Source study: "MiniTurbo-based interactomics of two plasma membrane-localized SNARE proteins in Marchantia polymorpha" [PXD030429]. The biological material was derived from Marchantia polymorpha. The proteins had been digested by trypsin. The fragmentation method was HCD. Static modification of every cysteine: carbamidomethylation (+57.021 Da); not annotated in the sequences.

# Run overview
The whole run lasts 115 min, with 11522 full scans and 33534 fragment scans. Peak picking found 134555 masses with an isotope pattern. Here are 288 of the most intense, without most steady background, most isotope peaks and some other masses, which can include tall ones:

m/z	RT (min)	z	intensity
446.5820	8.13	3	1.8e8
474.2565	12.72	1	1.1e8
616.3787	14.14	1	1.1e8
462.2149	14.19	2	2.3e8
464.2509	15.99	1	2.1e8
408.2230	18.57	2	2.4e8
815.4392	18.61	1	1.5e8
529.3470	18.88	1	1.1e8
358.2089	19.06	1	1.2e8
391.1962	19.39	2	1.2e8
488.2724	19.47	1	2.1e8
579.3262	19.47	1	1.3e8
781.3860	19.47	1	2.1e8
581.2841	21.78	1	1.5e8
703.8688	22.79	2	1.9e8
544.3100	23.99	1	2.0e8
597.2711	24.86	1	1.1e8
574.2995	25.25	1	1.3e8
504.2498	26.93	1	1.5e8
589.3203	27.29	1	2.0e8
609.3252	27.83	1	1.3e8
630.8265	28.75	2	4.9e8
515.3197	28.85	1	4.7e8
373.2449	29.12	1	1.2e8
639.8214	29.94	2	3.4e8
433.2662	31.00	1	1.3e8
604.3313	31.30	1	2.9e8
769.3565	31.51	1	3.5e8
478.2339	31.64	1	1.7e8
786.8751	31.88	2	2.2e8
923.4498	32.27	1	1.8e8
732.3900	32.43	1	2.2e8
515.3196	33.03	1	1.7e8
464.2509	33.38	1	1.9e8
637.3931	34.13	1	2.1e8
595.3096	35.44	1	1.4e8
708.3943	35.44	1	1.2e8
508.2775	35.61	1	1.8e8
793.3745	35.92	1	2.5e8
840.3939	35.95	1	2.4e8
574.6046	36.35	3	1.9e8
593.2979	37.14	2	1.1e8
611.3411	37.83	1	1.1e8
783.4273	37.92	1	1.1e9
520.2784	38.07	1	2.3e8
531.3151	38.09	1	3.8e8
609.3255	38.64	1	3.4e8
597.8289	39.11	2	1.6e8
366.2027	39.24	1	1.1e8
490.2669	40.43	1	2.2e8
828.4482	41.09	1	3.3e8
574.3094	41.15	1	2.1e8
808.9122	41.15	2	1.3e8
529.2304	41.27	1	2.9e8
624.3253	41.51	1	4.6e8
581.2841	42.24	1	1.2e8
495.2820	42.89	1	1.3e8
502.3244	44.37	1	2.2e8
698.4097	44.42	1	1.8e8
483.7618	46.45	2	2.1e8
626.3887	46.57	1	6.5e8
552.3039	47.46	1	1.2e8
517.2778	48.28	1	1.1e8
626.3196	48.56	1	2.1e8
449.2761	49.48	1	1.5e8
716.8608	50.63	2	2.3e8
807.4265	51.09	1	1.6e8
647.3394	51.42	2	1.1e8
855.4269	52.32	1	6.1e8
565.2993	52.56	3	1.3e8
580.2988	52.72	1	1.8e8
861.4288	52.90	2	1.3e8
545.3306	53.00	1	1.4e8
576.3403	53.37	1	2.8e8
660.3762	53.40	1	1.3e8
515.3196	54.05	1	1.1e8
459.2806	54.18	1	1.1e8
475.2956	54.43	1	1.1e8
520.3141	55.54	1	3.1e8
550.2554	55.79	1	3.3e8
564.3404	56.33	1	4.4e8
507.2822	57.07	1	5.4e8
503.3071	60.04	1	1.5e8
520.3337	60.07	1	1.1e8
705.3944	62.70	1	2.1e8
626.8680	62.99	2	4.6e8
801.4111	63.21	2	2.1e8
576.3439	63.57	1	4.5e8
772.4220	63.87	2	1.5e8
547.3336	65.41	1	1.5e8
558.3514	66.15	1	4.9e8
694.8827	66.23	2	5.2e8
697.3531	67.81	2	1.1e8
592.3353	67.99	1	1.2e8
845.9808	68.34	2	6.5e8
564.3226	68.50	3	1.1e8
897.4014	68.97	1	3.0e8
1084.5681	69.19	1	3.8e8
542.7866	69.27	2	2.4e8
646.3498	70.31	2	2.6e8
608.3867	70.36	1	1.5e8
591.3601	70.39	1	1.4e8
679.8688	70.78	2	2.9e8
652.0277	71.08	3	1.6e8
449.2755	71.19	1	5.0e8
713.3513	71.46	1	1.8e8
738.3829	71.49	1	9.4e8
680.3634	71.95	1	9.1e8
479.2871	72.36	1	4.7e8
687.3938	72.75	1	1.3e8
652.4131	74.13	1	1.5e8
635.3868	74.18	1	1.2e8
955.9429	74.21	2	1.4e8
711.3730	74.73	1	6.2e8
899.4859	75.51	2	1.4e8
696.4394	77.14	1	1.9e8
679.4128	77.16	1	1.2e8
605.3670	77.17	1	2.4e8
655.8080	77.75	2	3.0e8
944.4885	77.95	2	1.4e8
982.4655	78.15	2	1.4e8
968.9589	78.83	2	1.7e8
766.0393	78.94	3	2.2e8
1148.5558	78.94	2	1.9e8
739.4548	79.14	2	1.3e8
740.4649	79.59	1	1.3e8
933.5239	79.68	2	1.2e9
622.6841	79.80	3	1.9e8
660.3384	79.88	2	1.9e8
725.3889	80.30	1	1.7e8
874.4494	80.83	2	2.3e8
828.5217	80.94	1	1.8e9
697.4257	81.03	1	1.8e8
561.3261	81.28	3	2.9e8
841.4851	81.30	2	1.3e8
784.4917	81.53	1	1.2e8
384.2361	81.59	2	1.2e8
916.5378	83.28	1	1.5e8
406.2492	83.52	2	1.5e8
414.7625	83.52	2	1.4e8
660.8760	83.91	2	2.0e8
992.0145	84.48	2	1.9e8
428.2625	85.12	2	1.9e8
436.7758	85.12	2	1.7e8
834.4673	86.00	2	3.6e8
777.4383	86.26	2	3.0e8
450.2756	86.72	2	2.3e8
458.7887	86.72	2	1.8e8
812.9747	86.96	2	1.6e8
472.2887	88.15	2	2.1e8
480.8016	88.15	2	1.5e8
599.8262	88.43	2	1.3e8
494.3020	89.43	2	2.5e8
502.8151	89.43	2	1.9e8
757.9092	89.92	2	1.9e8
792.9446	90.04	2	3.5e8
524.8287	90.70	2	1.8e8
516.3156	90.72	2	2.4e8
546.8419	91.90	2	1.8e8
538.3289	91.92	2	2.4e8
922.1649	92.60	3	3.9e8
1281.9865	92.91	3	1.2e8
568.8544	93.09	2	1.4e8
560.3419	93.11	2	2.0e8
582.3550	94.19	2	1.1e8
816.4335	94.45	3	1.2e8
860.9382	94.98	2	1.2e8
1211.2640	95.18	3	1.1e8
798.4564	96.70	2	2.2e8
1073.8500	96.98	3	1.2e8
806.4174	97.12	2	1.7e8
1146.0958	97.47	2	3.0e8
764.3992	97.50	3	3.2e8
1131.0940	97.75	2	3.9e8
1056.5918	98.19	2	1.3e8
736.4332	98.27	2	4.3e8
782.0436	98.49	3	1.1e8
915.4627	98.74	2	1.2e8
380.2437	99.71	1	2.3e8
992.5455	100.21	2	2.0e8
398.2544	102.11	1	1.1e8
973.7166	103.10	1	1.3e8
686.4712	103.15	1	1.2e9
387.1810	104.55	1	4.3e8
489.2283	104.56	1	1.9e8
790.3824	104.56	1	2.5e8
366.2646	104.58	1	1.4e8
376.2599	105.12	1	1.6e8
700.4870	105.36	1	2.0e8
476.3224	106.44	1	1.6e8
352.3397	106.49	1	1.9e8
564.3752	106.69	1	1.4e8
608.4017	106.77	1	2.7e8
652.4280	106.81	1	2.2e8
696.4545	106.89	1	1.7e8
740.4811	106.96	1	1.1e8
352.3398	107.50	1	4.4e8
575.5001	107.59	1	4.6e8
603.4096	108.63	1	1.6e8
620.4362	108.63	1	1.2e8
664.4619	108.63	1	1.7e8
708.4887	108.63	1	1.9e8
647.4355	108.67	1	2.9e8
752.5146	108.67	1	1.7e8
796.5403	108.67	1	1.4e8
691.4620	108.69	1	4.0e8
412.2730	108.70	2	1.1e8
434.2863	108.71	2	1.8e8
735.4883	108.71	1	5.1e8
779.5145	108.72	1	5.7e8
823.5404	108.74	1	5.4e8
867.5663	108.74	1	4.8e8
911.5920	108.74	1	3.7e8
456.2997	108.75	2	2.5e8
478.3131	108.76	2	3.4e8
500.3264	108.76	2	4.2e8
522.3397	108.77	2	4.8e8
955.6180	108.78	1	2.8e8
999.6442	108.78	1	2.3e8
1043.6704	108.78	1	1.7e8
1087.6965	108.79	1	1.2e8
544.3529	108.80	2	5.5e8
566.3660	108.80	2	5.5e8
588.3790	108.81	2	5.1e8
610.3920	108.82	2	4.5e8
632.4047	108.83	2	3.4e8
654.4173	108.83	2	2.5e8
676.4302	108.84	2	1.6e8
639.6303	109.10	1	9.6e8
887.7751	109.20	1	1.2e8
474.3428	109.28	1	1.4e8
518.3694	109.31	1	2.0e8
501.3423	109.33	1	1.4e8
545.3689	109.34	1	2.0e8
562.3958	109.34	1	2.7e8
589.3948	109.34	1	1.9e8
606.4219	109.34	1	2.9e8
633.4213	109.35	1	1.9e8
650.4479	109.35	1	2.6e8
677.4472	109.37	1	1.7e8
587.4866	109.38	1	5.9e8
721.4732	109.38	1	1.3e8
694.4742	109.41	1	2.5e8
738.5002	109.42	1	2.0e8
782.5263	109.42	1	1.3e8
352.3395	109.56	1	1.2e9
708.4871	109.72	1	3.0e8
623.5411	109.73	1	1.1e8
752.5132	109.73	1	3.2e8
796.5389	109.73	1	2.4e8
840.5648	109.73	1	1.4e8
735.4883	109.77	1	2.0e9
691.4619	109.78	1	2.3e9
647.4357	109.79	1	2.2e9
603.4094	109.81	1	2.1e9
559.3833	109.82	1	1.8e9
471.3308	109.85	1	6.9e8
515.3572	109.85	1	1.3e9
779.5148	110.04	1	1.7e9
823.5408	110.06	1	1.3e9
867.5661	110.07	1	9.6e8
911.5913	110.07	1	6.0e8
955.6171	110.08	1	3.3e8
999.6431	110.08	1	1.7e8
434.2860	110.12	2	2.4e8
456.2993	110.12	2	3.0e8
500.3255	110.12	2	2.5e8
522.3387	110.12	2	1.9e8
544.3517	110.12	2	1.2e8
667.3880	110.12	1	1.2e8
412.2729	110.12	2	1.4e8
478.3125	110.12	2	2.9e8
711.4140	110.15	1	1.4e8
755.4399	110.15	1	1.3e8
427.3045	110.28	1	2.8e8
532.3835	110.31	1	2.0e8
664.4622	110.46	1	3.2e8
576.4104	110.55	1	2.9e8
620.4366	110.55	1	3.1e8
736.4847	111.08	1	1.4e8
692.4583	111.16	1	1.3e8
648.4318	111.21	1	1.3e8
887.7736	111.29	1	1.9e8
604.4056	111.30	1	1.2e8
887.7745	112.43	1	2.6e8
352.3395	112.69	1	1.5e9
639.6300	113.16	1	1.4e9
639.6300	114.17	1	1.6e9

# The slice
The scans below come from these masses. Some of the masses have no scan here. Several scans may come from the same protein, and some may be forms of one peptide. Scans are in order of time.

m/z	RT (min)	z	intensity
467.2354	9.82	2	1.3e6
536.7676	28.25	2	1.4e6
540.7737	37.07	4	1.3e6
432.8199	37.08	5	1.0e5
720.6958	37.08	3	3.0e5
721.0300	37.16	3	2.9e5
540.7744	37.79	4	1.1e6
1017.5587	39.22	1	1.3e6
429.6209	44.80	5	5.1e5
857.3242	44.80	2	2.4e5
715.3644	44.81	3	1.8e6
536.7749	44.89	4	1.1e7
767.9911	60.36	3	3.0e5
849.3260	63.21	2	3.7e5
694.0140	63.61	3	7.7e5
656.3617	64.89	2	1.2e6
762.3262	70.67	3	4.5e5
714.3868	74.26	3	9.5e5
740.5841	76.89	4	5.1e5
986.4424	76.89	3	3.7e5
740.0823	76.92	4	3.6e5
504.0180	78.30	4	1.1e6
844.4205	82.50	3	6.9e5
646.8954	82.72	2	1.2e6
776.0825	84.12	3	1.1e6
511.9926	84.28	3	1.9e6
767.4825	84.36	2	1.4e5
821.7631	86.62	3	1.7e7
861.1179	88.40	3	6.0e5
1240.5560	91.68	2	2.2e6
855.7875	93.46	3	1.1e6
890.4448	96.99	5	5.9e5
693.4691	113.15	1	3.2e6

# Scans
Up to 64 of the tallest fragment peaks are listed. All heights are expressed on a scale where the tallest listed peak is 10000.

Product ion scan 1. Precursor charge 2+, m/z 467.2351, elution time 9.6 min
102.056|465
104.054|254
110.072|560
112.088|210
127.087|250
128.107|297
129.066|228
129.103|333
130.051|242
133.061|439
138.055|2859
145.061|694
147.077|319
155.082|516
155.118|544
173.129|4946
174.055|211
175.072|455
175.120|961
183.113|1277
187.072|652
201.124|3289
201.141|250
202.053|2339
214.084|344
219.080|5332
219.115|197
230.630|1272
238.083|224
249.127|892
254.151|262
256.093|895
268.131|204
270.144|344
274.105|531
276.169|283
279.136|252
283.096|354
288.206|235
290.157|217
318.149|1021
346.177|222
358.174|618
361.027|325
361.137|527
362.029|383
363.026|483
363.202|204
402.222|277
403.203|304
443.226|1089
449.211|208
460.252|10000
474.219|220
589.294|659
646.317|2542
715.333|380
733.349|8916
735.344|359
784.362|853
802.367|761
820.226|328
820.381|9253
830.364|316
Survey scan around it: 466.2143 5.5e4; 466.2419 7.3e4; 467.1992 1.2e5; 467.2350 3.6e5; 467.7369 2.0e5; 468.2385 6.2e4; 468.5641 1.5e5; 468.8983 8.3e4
What each peak is:
ion	m/z
y4	460.252
y8	820.381
y7	733.349
a2	173.129
b2	201.124
y6	646.317
b2-H2O	183.113
y4^2	230.630
y4-NH3	443.226
y1	175.120
int SGE-H2O	256.093
y8-H2O	802.367
int SG	145.061
y5	589.294
int GE	187.072
y7-H2O^2	358.174
int SGE	274.105
int SSGE	361.137
imm. E	102.056
int SS	175.072
y7-H2O	715.333
b3-H2O	270.144
int SS-CO	147.077
y2	276.169
b5	474.219
imm. R-NH3	112.088
y3	363.202
Proposed peptide: ISSGEPSTR (high)

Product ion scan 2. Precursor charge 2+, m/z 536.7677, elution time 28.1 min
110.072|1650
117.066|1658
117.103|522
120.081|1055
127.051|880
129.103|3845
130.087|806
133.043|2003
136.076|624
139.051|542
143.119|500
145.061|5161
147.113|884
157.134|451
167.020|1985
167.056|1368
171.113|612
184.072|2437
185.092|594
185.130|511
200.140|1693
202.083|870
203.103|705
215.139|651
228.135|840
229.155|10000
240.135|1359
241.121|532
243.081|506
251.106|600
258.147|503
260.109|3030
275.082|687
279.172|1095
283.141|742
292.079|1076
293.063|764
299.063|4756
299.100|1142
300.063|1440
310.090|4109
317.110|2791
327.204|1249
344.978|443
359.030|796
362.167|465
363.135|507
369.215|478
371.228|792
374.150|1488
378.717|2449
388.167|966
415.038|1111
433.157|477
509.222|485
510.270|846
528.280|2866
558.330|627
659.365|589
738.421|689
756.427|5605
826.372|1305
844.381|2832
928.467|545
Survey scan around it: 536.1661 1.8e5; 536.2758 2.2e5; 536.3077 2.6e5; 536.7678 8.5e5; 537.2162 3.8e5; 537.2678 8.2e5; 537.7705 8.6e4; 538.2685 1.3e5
What each peak is:
ion	m/z
y2	229.155
y8	756.427
b2	145.061
int PTKGGS	528.280
b10	844.381
b4	317.110
y8^2	378.717
b3-H2O	184.072
a2	117.066
b10-H2O	826.372
int PTK	327.204
b4-H2O	299.100
b2-H2O	127.051
b3	202.083
y8-H2O	738.421
y6	558.330
int SP	185.092
y10	928.467
Proposed peptide: GSGDPTKGGSPL (high)

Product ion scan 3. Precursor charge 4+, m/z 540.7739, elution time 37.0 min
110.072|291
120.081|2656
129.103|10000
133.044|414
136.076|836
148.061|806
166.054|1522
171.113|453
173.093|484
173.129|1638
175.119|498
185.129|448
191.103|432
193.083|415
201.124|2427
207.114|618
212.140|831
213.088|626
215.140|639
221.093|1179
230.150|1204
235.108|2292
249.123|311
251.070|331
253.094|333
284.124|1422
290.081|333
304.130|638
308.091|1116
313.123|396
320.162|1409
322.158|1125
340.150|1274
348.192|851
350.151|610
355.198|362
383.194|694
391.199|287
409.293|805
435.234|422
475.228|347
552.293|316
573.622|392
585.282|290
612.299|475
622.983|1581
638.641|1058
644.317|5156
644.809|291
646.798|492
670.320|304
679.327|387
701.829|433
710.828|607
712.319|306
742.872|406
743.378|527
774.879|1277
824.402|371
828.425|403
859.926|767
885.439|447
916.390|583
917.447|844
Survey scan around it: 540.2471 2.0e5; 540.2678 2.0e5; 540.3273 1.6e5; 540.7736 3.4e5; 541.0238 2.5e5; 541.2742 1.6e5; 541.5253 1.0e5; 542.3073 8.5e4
What each peak is:
ion	m/z
y16^3	644.317
int PDA	284.124
y12^2	774.879
b2	230.150
y15^2	917.447
b2-H2O	212.140
y14^2	859.926
int PDAV	383.194
y11^2	710.828
y12-CH4SO^2+i	743.378
y1	175.119
y10^2	646.798
y15-CH4SO^2	885.439
y11-H2O^2	701.829
y3	435.234
y12-CH4SO^2	742.872
y14^3	573.622
y13^2	824.402
y7^2	475.228
Proposed peptide: TKPDAVKQEVDRNEDM(+15.99)IR (high)

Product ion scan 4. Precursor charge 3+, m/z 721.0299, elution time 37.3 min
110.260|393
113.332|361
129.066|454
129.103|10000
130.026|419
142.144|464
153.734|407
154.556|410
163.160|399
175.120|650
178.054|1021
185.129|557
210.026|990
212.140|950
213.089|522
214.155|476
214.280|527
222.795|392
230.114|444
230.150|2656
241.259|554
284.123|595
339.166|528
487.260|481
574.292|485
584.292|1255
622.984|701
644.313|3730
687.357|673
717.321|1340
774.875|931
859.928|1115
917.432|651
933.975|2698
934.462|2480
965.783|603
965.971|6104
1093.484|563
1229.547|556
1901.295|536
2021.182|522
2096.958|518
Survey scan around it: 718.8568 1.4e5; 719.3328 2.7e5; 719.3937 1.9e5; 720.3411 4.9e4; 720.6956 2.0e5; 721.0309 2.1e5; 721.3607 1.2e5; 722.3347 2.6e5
What each peak is:
ion	m/z
y16^2	965.971
y16^3	644.313
y16-CH4SO^2	933.975
b2	230.150
y14^2	859.928
b2-H2O	212.140
y12^2	774.875
y15^2	917.432
y1	175.120
int PDA	284.123
Proposed peptide: TKPDAVKQEVDRNEDM(+15.99)IR with an M+1 precursor (fairly high)

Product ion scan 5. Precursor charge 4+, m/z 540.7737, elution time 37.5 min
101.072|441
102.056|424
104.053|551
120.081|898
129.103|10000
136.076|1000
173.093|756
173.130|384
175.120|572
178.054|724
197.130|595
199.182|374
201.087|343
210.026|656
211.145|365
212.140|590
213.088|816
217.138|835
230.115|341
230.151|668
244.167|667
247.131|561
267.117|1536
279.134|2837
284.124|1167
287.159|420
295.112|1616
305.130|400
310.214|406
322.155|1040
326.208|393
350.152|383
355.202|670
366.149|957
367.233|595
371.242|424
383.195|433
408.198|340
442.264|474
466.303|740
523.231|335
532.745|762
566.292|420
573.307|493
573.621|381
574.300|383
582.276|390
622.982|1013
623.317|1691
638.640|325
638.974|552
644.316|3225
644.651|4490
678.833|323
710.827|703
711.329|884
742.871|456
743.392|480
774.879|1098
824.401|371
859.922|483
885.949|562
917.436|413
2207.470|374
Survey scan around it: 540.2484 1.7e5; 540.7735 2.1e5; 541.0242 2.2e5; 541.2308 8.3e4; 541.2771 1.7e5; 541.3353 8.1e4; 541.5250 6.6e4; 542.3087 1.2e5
The same precursor as scan 3. The peaks in common include scan 3's y1, y11^2, y12^2, y13^2, y14^2, y14^3, y15^2 and y16^3.
What each peak is:
ion	m/z
y16^3+i	644.651
y16^3	644.316
y12^2	774.879
y11^2+i	711.329
y8^2	532.745
y11^2	710.827
b2	230.151
b2-H2O	212.140
y1	175.120
imm. M	104.053
y14^2	859.922
y12-CH4SO^2	742.871
imm. Q	101.072
imm. E	102.056
y3-CH4SO	371.242
y15^2	917.436
y9^2	582.276
y14^3	573.621
y13^2	824.401
y11-CH4SO^2	678.833
Proposed peptide: TKPDAVKQEVDRNEDM(+15.99)IR (high)

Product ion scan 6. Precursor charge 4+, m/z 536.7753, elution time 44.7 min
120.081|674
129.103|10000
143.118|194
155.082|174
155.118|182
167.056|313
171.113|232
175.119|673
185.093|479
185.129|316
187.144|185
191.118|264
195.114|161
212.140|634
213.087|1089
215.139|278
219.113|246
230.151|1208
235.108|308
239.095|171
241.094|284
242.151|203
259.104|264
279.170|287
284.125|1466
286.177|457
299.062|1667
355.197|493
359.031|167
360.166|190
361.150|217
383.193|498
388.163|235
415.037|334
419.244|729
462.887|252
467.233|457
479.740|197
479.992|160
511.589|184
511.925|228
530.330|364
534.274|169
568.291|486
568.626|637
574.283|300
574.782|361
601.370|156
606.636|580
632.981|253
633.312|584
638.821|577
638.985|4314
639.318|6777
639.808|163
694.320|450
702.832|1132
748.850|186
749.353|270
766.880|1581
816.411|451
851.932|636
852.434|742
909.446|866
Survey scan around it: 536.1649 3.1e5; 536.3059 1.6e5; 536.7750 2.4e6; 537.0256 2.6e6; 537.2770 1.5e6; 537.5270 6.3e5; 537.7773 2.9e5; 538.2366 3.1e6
Compared with scan 5, this peptide measures about 15.99 Da lighter. Shared peaks include that scan's b2 and y1. Shifted by that mass, divided by the ion's charge: scan 5's y9^2 to 574.283, y11^2 to 702.832, y12^2 to 766.880, y13^2 to 816.411, y14^2 to 851.932.
What each peak is:
ion	m/z
y16^3+i	639.318
y16^3	638.985
y12^2	766.880
int PDA	284.125
b2	230.151
y11^2	702.832
y15^2	909.446
y14^2+i	852.434
y3	419.244
y1	175.119
y14^3+i	568.626
y14^2	851.932
b2-H2O	212.140
y15^3	606.636
y9^3	383.193
y14^3	568.291
y7^2	467.233
y13^2	816.411
y11-NH3^2	694.320
y9^2+i	574.782
y9^2	574.283
y12^3+i	511.925
y12^3	511.589
y4	534.274
Proposed peptide: TKPDAVKQEVDRNEDMIR (high)

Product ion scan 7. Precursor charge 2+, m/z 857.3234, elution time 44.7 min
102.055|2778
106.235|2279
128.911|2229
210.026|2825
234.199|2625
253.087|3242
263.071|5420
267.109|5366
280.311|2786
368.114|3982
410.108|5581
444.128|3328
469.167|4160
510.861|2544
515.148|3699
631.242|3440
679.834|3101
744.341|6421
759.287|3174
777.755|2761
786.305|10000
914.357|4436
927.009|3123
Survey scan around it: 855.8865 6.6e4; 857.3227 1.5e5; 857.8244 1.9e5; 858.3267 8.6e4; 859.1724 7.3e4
What each peak is:
ion	m/z
b7	786.305
int M(+15.99)DM(+15.99)	410.108
b2	267.109
b9	914.357
b4	469.167
y3	368.114
y4	515.148
y2	253.087
imm. E	102.055
Proposed peptide: HESDSMVGAGDIM(+15.99)DM(+15.99)S (fairly high)

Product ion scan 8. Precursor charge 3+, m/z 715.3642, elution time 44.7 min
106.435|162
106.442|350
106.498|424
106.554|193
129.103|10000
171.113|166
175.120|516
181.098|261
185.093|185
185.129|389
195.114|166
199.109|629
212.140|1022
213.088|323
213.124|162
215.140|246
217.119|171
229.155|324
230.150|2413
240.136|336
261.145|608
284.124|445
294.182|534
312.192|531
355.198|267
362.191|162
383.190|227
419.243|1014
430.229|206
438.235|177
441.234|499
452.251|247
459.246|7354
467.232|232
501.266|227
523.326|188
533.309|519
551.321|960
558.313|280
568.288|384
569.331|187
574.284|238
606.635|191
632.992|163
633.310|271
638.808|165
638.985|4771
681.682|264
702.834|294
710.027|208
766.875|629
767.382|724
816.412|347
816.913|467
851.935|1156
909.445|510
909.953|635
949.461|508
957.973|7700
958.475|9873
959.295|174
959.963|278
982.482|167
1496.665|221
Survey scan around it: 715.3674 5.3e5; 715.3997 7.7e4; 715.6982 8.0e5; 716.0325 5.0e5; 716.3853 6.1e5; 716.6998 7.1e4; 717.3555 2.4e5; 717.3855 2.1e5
Same neutral mass as scan 6, in a different charge state and at about the same time. The peaks in common include scan 6's y9^2, y11^2, y12^2, y13^2, y14^2, y15^2, y15^3 and y16^3.
What each peak is:
ion	m/z
y16^2+i	958.475
y16^2	957.973
y16^3	638.985
b2	230.150
y14^2	851.935
b2-H2O	212.140
y3	419.243
y12^2+i	767.382
y15^2+i	909.953
y12^2	766.875
y1	175.120
y15^2	909.445
y16-NH3^2	949.461
y13^2+i	816.913
int PDA	284.124
y13^2	816.412
y11^2	702.834
y17^3	681.682
y9^2	574.284
y7^2	467.232
y15^3	606.635
y10^2	638.808
b2-NH3	213.124
Proposed peptide: TKPDAVKQEVDRNEDMIR (high)

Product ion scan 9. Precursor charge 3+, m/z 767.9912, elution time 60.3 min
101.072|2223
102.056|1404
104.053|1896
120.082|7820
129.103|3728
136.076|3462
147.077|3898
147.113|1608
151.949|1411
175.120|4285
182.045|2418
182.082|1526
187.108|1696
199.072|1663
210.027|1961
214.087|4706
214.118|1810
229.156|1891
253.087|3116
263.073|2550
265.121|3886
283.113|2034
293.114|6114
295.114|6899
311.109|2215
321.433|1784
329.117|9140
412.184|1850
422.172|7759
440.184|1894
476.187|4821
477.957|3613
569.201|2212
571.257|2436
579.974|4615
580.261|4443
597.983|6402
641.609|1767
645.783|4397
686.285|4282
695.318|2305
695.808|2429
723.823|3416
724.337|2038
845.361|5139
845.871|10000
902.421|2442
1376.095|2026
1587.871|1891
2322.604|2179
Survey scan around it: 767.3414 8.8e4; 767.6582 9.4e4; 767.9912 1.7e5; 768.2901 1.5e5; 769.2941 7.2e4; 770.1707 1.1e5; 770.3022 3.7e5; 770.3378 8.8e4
What each peak is:
ion	m/z
b16^2	845.361
b10^2	580.261
b11^2	645.783
imm. Y	136.076
b13^2	723.823
y2	253.087
b10-H2O^2	571.257
b12^2	695.318
imm. M	104.053
imm. E	102.056
Proposed peptide: YNAVRHESDSMVGAGDIMDM(+15.99)S with an M+1 precursor (fairly high) / YNAVRHESDSMVGAGDIM(+15.99)DMS with an M+1 precursor (very low)

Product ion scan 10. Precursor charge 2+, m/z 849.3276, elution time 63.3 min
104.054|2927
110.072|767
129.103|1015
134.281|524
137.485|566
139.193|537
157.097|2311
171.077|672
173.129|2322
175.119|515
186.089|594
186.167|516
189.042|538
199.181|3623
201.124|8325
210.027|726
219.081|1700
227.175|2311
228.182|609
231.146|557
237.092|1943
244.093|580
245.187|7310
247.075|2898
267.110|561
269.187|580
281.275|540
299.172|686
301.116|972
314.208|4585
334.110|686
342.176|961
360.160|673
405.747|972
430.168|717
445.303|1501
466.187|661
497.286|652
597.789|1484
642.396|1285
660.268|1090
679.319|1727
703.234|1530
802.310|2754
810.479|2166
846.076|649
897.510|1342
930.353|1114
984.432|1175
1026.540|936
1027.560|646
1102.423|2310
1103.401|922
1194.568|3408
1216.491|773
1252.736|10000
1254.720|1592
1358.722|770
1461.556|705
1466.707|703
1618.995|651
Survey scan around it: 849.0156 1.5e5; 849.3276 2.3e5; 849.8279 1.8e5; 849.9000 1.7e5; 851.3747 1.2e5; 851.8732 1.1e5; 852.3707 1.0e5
What each peak is:
ion	m/z
imm. M	104.054
b7	802.310
b11	1102.423
y2	237.092
y2-H2O	219.081
b6	703.234
b9	930.353
imm. H	110.072
b8^2	430.168
b14	1461.556
y3-H2O	334.110
b2	267.110
Proposed peptide: HESDSM(+15.99)VGAGDIMDMS (fairly high)

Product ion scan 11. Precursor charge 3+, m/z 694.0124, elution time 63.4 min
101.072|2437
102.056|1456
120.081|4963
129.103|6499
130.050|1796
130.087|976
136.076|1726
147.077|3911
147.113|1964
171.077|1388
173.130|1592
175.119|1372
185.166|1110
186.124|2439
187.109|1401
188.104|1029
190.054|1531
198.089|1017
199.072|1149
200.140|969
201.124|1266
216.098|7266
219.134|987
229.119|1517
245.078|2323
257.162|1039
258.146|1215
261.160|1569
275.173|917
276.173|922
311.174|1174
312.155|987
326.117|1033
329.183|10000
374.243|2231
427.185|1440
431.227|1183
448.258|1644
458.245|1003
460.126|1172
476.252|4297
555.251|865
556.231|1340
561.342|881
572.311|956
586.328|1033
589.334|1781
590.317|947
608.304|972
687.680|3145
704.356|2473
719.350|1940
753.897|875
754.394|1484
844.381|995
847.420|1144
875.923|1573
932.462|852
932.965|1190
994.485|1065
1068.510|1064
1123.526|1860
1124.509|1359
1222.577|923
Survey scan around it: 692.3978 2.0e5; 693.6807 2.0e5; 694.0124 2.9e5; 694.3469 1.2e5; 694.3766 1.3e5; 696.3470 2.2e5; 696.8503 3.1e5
What each peak is:
ion	m/z
b3	329.183
b2	216.098
y1-H2O	129.103
imm. F	120.081
precursor-H2O^3	687.680
y12^2	704.356
int GK	186.124
a1	101.072
int DE	245.078
y3	374.243
y1	147.113
y6	719.350
y9	1123.526
int SL-CO	173.130
y15^2	875.923
int LD	229.119
y13^2+i	754.394
imm. E	102.056
b4-NH3	427.185
b5-NH3	556.231
int SL	201.124
y2-NH3	258.146
y16^2+i	932.965
b3-H2O	311.174
b2-NH3	199.072
y7	847.420
y8	994.485
b10-NH3	1068.510
y2-H2O	257.162
a2	188.104
b2-H2O	198.089
b3-NH3	312.155
y1-NH3	130.087
b11-NH3^2	608.304
y5-H2O	572.311
y5	590.317
y2	275.173
y13^2	753.897
b5-H2O	555.251
y16^2	932.462
Proposed peptide: QSLDEVGKVEFQETDVQK with an M+1 precursor (high)

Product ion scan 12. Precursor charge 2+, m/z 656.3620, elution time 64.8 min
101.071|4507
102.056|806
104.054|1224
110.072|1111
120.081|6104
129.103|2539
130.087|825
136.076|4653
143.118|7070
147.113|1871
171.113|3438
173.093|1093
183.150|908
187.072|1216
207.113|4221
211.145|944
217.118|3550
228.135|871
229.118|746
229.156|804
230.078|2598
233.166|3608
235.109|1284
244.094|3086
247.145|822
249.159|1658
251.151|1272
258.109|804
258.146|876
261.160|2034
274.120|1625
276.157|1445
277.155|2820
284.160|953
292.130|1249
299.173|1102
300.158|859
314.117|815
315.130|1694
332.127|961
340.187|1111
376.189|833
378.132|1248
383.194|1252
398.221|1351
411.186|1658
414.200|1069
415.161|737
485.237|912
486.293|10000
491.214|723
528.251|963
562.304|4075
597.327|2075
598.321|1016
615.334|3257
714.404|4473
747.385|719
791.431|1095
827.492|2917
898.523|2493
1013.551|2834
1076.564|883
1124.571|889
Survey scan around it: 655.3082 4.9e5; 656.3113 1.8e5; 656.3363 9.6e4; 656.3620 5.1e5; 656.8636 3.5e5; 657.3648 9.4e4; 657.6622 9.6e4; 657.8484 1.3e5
What each peak is:
ion	m/z
y4	486.293
a2	143.118
imm. Q	101.071
y6	714.404
y10-H2O^2	562.304
b2	171.113
y5	615.334
int QD	244.094
y7	827.492
y9	1013.551
y1-H2O	129.103
y8	898.523
y5-H2O	597.327
y1	147.113
int QDA	315.130
y2	276.157
int DA	187.072
int EPL	340.187
b3	299.173
b4	414.200
b6	598.321
int PL	211.145
b5	485.237
int PL-CO	183.150
y2-H2O	258.146
int VQ	228.135
int DAL	300.158
y1-NH3	130.087
imm. E	102.056
int VE	229.118
Proposed peptide: AVQDALVEPLEK (high)

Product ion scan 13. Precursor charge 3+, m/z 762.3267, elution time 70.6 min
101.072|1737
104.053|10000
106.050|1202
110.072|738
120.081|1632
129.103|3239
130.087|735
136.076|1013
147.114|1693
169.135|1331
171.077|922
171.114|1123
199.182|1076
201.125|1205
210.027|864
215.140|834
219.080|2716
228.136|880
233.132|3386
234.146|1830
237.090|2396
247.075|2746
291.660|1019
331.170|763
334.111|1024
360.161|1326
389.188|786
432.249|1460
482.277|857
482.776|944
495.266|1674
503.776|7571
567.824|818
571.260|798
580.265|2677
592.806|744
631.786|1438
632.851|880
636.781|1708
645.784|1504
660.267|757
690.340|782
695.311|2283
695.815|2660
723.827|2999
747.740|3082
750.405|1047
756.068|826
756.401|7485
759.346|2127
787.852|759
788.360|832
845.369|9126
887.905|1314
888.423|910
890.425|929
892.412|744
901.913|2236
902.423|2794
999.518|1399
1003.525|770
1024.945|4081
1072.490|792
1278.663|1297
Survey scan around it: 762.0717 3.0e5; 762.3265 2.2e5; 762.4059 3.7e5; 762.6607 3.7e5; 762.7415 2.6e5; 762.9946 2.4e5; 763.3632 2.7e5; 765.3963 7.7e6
What each peak is:
ion	m/z
imm. M	104.053
b16^2	845.369
b19^2	1024.945
b13^2	723.827
int MD	247.075
y2-H2O	219.080
b10^2	580.265
b12^2+i	695.815
y2	237.090
b12^2	695.311
b17^2	901.913
b14^2	759.346
b11-H2O^2	636.781
b11^2	645.784
int DIM	360.161
y1	106.050
int AV	171.114
y3-H2O	334.111
imm. Y	136.076
int VGA	228.136
b15^2+i	788.360
b10-H2O^2	571.260
b9	1072.490
b15^2	787.852
imm. H	110.072
Proposed peptide: YNAVRHESDSMVGAGDIMDMS (high)

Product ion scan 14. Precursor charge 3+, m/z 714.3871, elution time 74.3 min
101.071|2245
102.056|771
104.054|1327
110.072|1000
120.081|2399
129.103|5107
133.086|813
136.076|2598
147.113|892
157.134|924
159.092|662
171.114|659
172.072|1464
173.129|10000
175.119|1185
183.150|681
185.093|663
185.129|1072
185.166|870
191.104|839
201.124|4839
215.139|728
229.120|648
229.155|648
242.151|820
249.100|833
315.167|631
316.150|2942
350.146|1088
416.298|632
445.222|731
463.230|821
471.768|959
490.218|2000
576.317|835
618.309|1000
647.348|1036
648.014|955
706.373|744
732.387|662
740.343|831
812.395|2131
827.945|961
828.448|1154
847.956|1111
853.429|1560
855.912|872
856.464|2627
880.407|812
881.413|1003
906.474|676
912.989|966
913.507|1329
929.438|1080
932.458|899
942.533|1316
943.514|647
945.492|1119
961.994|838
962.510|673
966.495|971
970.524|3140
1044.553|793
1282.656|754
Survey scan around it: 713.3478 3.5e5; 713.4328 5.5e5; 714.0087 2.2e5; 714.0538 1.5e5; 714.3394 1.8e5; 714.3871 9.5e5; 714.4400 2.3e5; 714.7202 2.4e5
What each peak is:
ion	m/z
a2	173.129
y1-H2O	129.103
b2	201.124
y17^2	970.524
b3	316.150
y15^2	856.464
imm. F	120.081
y14^2+i	828.448
y8	945.492
y15-NH3^2	847.956
y17^3	647.348
imm. H	110.072
y16^2	912.989
y14^2	827.945
y1	147.113
y17-NH3^2	961.994
y9	1044.553
imm. E	102.056
y11	1282.656
y3	416.298
Proposed peptide: TVDLGPFKHTVDDGLELRK with an M+1 precursor (high)

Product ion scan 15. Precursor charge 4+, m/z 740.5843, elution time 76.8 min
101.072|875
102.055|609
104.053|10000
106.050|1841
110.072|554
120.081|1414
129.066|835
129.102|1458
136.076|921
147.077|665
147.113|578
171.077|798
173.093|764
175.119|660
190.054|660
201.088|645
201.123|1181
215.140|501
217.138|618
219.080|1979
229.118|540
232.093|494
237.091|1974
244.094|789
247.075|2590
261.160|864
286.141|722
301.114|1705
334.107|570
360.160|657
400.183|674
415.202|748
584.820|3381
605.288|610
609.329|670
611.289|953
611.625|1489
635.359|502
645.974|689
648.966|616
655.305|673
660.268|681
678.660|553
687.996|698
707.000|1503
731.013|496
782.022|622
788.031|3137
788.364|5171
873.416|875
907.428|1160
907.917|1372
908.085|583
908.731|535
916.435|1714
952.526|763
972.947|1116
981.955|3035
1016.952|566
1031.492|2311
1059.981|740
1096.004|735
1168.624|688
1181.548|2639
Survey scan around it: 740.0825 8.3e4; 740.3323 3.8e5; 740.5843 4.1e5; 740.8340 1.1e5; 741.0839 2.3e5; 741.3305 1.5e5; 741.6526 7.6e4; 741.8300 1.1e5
What each peak is:
ion	m/z
imm. M	104.053
b23^3+i	788.364
b23^3	788.031
b18^2	981.955
b23^2	1181.548
int MD	247.075
b19^2	1031.492
y2-H2O	219.080
y2	237.091
y1	106.050
b17^2	916.435
int GAGD	301.114
b20^3	707.000
b17^3+i	611.625
b17-NH3^2	907.917
int SL	201.123
b17-H2O^2	907.428
b18-H2O^2	972.947
b17^3	611.289
imm. Y	136.076
int GA-CO	101.072
int GA	129.066
int AGD	244.094
int AE-CO	173.093
int GDI	286.141
b19^3	687.996
int DIM	360.160
int AE	201.088
imm. E	102.055
y3-H2O	334.107
imm. H	110.072
int DI	229.118
b3	232.093
Proposed peptide: SGSLAEKYNAVRHESDSMVGAGDIMDMS with an M+2 precursor (fairly high)

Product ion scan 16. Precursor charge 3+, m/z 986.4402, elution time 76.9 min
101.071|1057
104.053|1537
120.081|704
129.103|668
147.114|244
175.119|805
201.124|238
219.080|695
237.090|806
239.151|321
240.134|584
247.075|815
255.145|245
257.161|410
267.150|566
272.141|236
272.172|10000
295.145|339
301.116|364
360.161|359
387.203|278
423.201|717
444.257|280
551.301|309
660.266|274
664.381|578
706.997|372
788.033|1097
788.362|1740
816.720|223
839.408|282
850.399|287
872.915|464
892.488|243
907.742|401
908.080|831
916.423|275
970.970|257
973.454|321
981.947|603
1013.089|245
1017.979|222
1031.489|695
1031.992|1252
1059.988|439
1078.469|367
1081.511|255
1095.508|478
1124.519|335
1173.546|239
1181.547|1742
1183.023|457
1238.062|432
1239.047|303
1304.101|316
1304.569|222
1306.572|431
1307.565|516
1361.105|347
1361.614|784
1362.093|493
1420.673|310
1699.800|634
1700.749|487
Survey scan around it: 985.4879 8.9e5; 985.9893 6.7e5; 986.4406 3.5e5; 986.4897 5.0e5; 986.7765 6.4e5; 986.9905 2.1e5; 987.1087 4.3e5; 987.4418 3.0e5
Relative to scan 13, the neutral mass is about 672.34 Da heavier. The peaks in common include that scan's y2. Shifted by that mass, divided by the ion's charge: that scan's b10^2 to 916.423 (b17^2 here), b11^2 to 981.947 (b18^2 here), b12^2 to 1031.489 (b19^2 here), b13^2 to 1059.988 (b20^2 here), b14^2 to 1095.508 (b21^2 here).
What each peak is:
ion	m/z
b23^2	1181.547
imm. M	104.053
b19^2+i	1031.992
y2	237.090
b26^2+i	1361.614
y2-H2O	219.080
b19^2	1031.489
b18^2	981.947
b21^2	1095.508
b16^2	872.915
b20^2	1059.988
b24^2	1238.062
b26^2	1361.105
b18-NH3^2	973.454
b17^2	916.423
Proposed peptide: SGSLAEKYNAVRHESDSMVGAGDIMDMS (fairly high)

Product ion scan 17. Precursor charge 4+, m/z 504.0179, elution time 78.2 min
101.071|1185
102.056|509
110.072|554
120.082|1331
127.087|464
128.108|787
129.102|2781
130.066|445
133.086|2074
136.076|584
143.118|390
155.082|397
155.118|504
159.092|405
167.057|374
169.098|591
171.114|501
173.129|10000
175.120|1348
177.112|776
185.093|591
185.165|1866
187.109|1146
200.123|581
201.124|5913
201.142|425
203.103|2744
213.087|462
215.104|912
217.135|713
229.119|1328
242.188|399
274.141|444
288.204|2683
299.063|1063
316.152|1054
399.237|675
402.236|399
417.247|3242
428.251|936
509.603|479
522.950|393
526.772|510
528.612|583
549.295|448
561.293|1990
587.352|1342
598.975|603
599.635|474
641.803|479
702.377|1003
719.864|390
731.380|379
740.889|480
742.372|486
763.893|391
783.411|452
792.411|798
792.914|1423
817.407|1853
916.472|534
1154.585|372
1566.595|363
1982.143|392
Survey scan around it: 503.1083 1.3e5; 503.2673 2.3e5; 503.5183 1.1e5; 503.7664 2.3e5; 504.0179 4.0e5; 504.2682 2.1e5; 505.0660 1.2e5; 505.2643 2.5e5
What each peak is:
ion	m/z
a2	173.129
b2	201.124
y3	417.247
y2	288.204
y7	817.407
y14^2+i	792.914
y1	175.120
y5	587.352
imm. F	120.082
int DL	229.119
int VD-CO	187.109
b3	316.152
y6	702.377
int VD	215.104
y14^2	792.411
y3-H2O	399.237
y14^3	528.612
y3-H2O^2	200.123
imm. H	110.072
y8	916.472
imm. E	102.056
int LG	171.114
y13^3	509.603
int GP-CO	127.087
y14-H2O^2	783.411
int GP	155.082
int LG-CO	143.118
y10	1154.585
Proposed peptide: TVDLGPFKHTVDDGLELR with an M+1 precursor (high)

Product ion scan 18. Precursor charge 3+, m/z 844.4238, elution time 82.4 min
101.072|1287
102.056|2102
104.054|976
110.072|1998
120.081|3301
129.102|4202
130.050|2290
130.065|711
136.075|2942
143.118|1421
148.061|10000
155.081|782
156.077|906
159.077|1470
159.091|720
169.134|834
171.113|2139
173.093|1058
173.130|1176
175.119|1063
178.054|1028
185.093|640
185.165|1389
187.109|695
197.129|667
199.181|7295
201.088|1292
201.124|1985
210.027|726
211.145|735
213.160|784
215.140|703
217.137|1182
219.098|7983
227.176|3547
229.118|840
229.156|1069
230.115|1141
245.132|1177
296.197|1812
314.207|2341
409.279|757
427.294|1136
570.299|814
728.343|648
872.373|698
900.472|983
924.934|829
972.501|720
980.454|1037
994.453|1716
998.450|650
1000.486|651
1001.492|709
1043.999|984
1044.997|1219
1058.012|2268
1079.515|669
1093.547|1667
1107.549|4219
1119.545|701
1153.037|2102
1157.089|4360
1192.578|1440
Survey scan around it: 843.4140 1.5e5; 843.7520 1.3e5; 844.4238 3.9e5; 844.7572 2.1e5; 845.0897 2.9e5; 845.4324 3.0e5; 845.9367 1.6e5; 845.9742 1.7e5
What each peak is:
ion	m/z
y1	148.061
y2	219.098
a2	199.181
b20^2	1157.089
b19^2	1107.549
b2	227.176
imm. F	120.081
b3	314.207
y1-H2O	130.050
b18^2	1058.012
int VA	171.113
imm. E	102.056
y20^2	1153.037
imm. H	110.072
int LS	201.124
b3-H2O	296.197
b21^2	1192.578
int VA-CO	143.118
y2-H2O	201.088
int LS-CO	173.130
b4	427.294
y18-H2O^2	1043.999
b4-H2O	409.279
y9	972.501
y15^2	872.373
Proposed peptide: ILSLLFTHCESEEEGVRNVVAE (fairly high)

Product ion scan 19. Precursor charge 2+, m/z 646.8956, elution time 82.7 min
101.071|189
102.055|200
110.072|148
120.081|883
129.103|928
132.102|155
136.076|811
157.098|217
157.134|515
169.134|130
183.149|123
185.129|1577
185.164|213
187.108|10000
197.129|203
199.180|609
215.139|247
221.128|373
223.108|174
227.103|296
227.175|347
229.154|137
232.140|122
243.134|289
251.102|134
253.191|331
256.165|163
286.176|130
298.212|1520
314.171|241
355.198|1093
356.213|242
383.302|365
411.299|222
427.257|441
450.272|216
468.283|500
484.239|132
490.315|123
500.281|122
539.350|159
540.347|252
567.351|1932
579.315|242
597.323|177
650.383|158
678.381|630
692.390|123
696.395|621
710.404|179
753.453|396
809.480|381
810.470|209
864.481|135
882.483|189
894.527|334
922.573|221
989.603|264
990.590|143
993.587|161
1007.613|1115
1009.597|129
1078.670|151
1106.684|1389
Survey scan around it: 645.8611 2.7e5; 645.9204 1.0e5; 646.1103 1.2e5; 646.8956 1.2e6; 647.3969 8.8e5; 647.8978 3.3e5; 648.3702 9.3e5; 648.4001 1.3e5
What each peak is:
ion	m/z
y2	187.108
int PEKLV	567.351
b2	185.129
b3	298.212
b10	1106.684
b9	1007.613
int PEK	355.198
int LI-CO	199.180
a2	157.134
int PEKL	468.283
int ALIE	427.257
y7	753.453
a4	383.302
int LI	227.175
b8	894.527
int EP	227.103
int IE	243.134
b9-H2O	989.603
b5	540.347
int IE-CO	215.139
b4	411.299
int VP	197.129
imm. E	102.055
y8	882.483
b9-NH3	990.590
y8-H2O	864.481
int EPEK	484.239
y3	286.176
int VP-CO	169.134
Proposed peptide: LALIEPEKLVPA (high)

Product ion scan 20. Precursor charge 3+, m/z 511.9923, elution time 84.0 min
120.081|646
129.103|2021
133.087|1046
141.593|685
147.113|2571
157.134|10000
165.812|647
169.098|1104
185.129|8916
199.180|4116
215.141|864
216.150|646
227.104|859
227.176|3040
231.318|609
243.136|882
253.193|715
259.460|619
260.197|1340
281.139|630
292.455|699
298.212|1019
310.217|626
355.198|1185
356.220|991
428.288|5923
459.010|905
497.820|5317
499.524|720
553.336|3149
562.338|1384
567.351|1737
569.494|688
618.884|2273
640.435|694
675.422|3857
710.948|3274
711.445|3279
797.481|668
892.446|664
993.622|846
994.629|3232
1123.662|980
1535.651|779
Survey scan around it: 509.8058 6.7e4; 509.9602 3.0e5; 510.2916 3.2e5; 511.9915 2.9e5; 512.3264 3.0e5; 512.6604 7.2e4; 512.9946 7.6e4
Against scan 19, the neutral mass is about 241.18 Da heavier. Recurring here: that scan's b2 and b3. Shifted by that mass: that scan's y2 to 428.288 (y4 here), y7 to 994.629 (y9 here), y8 to 1123.662 (y10 here).
What each peak is:
ion	m/z
a2	157.134
b2	185.129
y4	428.288
y9^2	497.820
int LI-CO	199.180
y12^2	675.422
y13^2+i	711.445
y13^2	710.948
y9	994.629
y10-H2O^2	553.336
int LI	227.176
y1	147.113
y11^2	618.884
y1-H2O	129.103
int PEKLV	567.351
y10^2	562.338
y2	260.197
int PEK	355.198
int PA	169.098
b3	298.212
int LIE	356.220
y10	1123.662
int IE	243.136
int IE-CO	215.141
int EP	227.104
y6	640.435
Proposed peptide: LALIEPEKLVPALK (high)

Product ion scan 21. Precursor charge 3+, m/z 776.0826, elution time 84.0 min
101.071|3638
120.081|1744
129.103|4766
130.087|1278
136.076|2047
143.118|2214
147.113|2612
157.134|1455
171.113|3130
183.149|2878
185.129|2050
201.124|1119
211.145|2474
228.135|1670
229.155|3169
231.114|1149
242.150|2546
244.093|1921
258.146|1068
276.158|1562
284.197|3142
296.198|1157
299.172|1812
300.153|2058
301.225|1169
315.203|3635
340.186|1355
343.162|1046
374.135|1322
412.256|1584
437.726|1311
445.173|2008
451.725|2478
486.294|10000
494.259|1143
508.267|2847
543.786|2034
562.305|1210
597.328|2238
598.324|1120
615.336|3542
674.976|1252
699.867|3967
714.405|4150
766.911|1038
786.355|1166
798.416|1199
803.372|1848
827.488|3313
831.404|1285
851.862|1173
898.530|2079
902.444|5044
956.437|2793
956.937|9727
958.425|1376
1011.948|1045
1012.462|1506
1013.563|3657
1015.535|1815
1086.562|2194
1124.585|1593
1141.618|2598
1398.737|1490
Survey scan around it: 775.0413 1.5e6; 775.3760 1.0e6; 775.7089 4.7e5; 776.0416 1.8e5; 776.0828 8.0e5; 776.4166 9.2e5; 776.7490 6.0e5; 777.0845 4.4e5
Compared with scan 12, the neutral mass is about 1014.52 Da heavier. Recurring here: scan 12's y1, y2, y4, y5, y6, y7, y8 and y9.
What each peak is:
ion	m/z
y4	486.294
b9	902.444
y1-H2O	129.103
y6	714.405
y9	1013.563
imm. Q	101.071
y5	615.336
y7	827.488
int AVL	284.197
int AV	171.113
int PL-CO	183.149
b10^2	508.267
y1	147.113
y10	1141.618
b9^2	451.725
int PL	211.145
y5-H2O	597.328
int AV-CO	143.118
b11	1086.562
y8	898.530
b3	300.153
b2	185.129
b11^2	543.786
int QD	244.093
b8	803.372
b10	1015.535
int AVQ	299.172
int VQ	228.135
y10-NH3	1124.585
int LAVQ	412.256
y2	276.158
a2	157.134
int EPL	340.186
y1-NH3	130.087
y10-H2O^2	562.305
b16-NH3^2	798.416
b8-NH3	786.355
y2-H2O	258.146
int VQD	343.162
Proposed peptide: LADKCGSAVLAVQDALVEPLEK (high)

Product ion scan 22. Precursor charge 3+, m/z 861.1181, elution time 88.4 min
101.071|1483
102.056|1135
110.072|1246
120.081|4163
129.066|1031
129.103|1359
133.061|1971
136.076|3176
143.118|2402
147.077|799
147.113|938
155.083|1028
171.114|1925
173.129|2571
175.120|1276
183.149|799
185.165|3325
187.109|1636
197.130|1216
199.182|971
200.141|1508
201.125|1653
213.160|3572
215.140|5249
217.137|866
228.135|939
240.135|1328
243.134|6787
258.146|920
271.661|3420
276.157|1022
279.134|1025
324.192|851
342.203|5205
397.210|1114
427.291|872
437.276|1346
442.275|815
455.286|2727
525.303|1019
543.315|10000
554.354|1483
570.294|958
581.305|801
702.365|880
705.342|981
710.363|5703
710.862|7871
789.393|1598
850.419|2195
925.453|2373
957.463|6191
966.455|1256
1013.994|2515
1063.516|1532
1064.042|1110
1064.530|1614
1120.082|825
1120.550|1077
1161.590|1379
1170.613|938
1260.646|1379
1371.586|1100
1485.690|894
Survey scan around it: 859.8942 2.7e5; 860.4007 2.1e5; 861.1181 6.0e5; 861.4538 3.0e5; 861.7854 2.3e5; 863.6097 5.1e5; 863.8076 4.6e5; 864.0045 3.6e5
What each peak is:
ion	m/z
y5	543.315
b2	243.134
y17^2	957.463
a2	215.140
b3	342.203
b4	455.286
y18^2	1013.994
b5	554.354
y1-H2O	129.103
b4-H2O	437.276
imm. H	110.072
a1	102.056
int PGIE	397.210
y2	276.157
y5-H2O	525.303
y1	147.113
y2-H2O	258.146
a4	427.291
b3-H2O	324.192
y20^2	1120.082
Proposed peptide: ELVIVLPNCLSDHM(+15.99)TSLVPGIEK with an M+1 precursor (fairly high)

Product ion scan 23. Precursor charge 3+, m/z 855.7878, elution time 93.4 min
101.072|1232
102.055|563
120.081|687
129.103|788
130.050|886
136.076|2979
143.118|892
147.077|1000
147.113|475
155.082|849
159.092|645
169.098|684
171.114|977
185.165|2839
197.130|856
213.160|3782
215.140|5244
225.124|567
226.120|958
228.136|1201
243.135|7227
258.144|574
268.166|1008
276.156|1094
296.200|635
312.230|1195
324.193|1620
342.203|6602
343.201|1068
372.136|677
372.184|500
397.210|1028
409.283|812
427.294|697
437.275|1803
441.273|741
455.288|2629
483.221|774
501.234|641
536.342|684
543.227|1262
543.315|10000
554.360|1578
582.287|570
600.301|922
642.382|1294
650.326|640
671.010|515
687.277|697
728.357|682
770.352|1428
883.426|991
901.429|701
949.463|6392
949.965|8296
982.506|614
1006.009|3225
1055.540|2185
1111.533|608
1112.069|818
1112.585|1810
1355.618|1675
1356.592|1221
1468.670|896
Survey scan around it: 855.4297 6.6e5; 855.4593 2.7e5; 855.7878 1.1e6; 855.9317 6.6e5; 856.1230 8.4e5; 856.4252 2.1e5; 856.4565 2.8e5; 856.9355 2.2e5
What each peak is:
ion	m/z
y5	543.315
y17^2+i	949.965
b2	243.135
b3	342.203
y17^2	949.463
a2	215.140
int LV	213.160
y18^2	1006.009
int LV-CO	185.165
b4	455.288
y19^2	1055.540
b4-H2O	437.275
b3-H2O	324.193
b5	554.360
y6	642.382
int VIV	312.230
y2	276.156
int PGIE	397.210
int PGI	268.166
int GI	171.114
int GI-CO	143.118
int VP	197.130
int PG	155.082
y1-H2O	129.103
a4	427.294
int PNCLSD	687.277
b5-H2O	536.342
int PNC	372.136
y2-H2O	258.144
b2-H2O	225.124
a1	102.055
y1	147.113
Proposed peptide: ELVIVLPNCLSDHMTSLVPGIEK with an M+1 precursor (fairly high)

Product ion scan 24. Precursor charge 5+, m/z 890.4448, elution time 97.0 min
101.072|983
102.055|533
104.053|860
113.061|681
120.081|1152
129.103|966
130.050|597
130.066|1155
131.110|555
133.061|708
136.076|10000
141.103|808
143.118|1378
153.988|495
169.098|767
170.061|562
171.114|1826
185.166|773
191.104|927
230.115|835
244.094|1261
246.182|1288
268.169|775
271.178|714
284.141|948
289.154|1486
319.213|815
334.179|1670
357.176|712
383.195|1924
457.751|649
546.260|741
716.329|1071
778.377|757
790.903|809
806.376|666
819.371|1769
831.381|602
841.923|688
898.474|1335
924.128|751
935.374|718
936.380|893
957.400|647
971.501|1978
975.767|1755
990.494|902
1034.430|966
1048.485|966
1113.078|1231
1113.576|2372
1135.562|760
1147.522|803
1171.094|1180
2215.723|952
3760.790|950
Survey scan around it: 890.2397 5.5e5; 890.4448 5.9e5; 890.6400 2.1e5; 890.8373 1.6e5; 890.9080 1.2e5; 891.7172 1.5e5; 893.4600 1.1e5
What each peak is:
ion	m/z
imm. Y	136.076
y20^2+i	1113.576
y17^2	971.501
b14^2	819.371
int SVF	334.179
y2	246.182
y20^2	1113.078
imm. F	120.081
imm. Q	101.072
y1-H2O	129.103
y26^3	990.494
y14^2	790.903
b10	1135.562
b3	271.178
int LDQ	357.176
b7	806.376
imm. E	102.055
Proposed peptide: KAAFECVDTLLDNCLDQIDPSVFITPHLLSGLSDHYDVK with an M+2 precursor (low)

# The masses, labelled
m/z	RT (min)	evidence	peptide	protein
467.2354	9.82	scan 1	ISSGEPSTR	Cullin-associated NEDD8-dissociated protein 1 (A0AAF6AKQ6)
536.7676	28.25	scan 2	GSGDPTKGGSPL	Cullin-associated NEDD8-dissociated protein 1 (A0AAF6AKQ6)
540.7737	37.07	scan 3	TKPDAVKQEVDRNEDM(+15.99)IR	Cullin-associated NEDD8-dissociated protein 1 (A0AAF6AKQ6)
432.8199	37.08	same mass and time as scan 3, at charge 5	TKPDAVKQEVDRNEDM(+15.99)IR	Cullin-associated NEDD8-dissociated protein 1 (A0AAF6AKQ6)
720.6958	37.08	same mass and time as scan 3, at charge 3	TKPDAVKQEVDRNEDM(+15.99)IR	Cullin-associated NEDD8-dissociated protein 1 (A0AAF6AKQ6)
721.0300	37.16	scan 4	TKPDAVKQEVDRNEDM(+15.99)IR with an M+1 precursor	Cullin-associated NEDD8-dissociated protein 1 (A0AAF6AKQ6)
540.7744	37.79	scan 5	TKPDAVKQEVDRNEDM(+15.99)IR	Cullin-associated NEDD8-dissociated protein 1 (A0AAF6AKQ6)
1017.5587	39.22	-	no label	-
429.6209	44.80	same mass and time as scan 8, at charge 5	TKPDAVKQEVDRNEDMIR	Cullin-associated NEDD8-dissociated protein 1 (A0AAF6AKQ6)
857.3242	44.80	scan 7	HESDSMVGAGDIM(+15.99)DM(+15.99)S	Cullin-associated NEDD8-dissociated protein 1 (A0AAF6AKQ6)
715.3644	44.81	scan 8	TKPDAVKQEVDRNEDMIR	Cullin-associated NEDD8-dissociated protein 1 (A0AAF6AKQ6)
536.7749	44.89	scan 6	TKPDAVKQEVDRNEDMIR	Cullin-associated NEDD8-dissociated protein 1 (A0AAF6AKQ6)
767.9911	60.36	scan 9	YNAVRHESDSMVGAGDIMDM(+15.99)S with an M+1 precursor (site uncertain)	Cullin-associated NEDD8-dissociated protein 1 (A0AAF6AKQ6)
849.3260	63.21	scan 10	HESDSM(+15.99)VGAGDIMDMS	Cullin-associated NEDD8-dissociated protein 1 (A0AAF6AKQ6)
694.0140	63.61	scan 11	QSLDEVGKVEFQETDVQK with an M+1 precursor	Cullin-associated NEDD8-dissociated protein 1 (A0AAF6AKQ6)
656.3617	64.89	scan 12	AVQDALVEPLEK	Cullin-associated NEDD8-dissociated protein 1 (A0AAF6AKQ6)
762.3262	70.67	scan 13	YNAVRHESDSMVGAGDIMDMS	Cullin-associated NEDD8-dissociated protein 1 (A0AAF6AKQ6)
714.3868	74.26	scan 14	TVDLGPFKHTVDDGLELRK with an M+1 precursor	Cullin-associated NEDD8-dissociated protein 1 (A0AAF6AKQ6)
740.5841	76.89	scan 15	SGSLAEKYNAVRHESDSMVGAGDIMDMS with an M+2 precursor	Cullin-associated NEDD8-dissociated protein 1 (A0AAF6AKQ6)
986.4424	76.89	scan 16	SGSLAEKYNAVRHESDSMVGAGDIMDMS	Cullin-associated NEDD8-dissociated protein 1 (A0AAF6AKQ6)
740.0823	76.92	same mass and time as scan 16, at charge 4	SGSLAEKYNAVRHESDSMVGAGDIMDMS	Cullin-associated NEDD8-dissociated protein 1 (A0AAF6AKQ6)
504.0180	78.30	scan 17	TVDLGPFKHTVDDGLELR with an M+1 precursor	Cullin-associated NEDD8-dissociated protein 1 (A0AAF6AKQ6)
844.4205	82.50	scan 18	ILSLLFTHCESEEEGVRNVVAE	Cullin-associated NEDD8-dissociated protein 1 (A0AAF6AKQ6)
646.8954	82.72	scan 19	LALIEPEKLVPA	Cullin-associated NEDD8-dissociated protein 1 (A0AAF6AKQ6)
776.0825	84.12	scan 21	LADKCGSAVLAVQDALVEPLEK	Cullin-associated NEDD8-dissociated protein 1 (A0AAF6AKQ6)
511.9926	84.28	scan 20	LALIEPEKLVPALK	Cullin-associated NEDD8-dissociated protein 1 (A0AAF6AKQ6)
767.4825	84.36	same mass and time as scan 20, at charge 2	LALIEPEKLVPALK	Cullin-associated NEDD8-dissociated protein 1 (A0AAF6AKQ6)
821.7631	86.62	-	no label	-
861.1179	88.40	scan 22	ELVIVLPNCLSDHM(+15.99)TSLVPGIEK with an M+1 precursor	Cullin-associated NEDD8-dissociated protein 1 (A0AAF6AKQ6)
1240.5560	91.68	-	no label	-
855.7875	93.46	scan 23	ELVIVLPNCLSDHMTSLVPGIEK with an M+1 precursor	Cullin-associated NEDD8-dissociated protein 1 (A0AAF6AKQ6)
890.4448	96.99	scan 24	KAAFECVDTLLDNCLDQIDPSVFITPHLLSGLSDHYDVK with an M+2 precursor (uncertain)	Cullin-associated NEDD8-dissociated protein 1 (A0AAF6AKQ6), if the peptide is right
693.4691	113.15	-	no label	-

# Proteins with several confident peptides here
- Scans 1, 2, 3, 4, 5, 6, 7, 8, 9, 10, 11, 12, 13, 14, 15, 16, 17, 18, 19, 20, 21, 22 and 23: 15 peptides of Cullin-associated NEDD8-dissociated protein 1 (Mp_1g02440, A0AAF6AKQ6). These scans cover residues 408-419, 454-476, 919-958, 963-976, 1070-1088, 1136-1157, 1163-1180, 1192-1200 and 1211-1238 of its 1238 residues. Scan 24 may belong here too.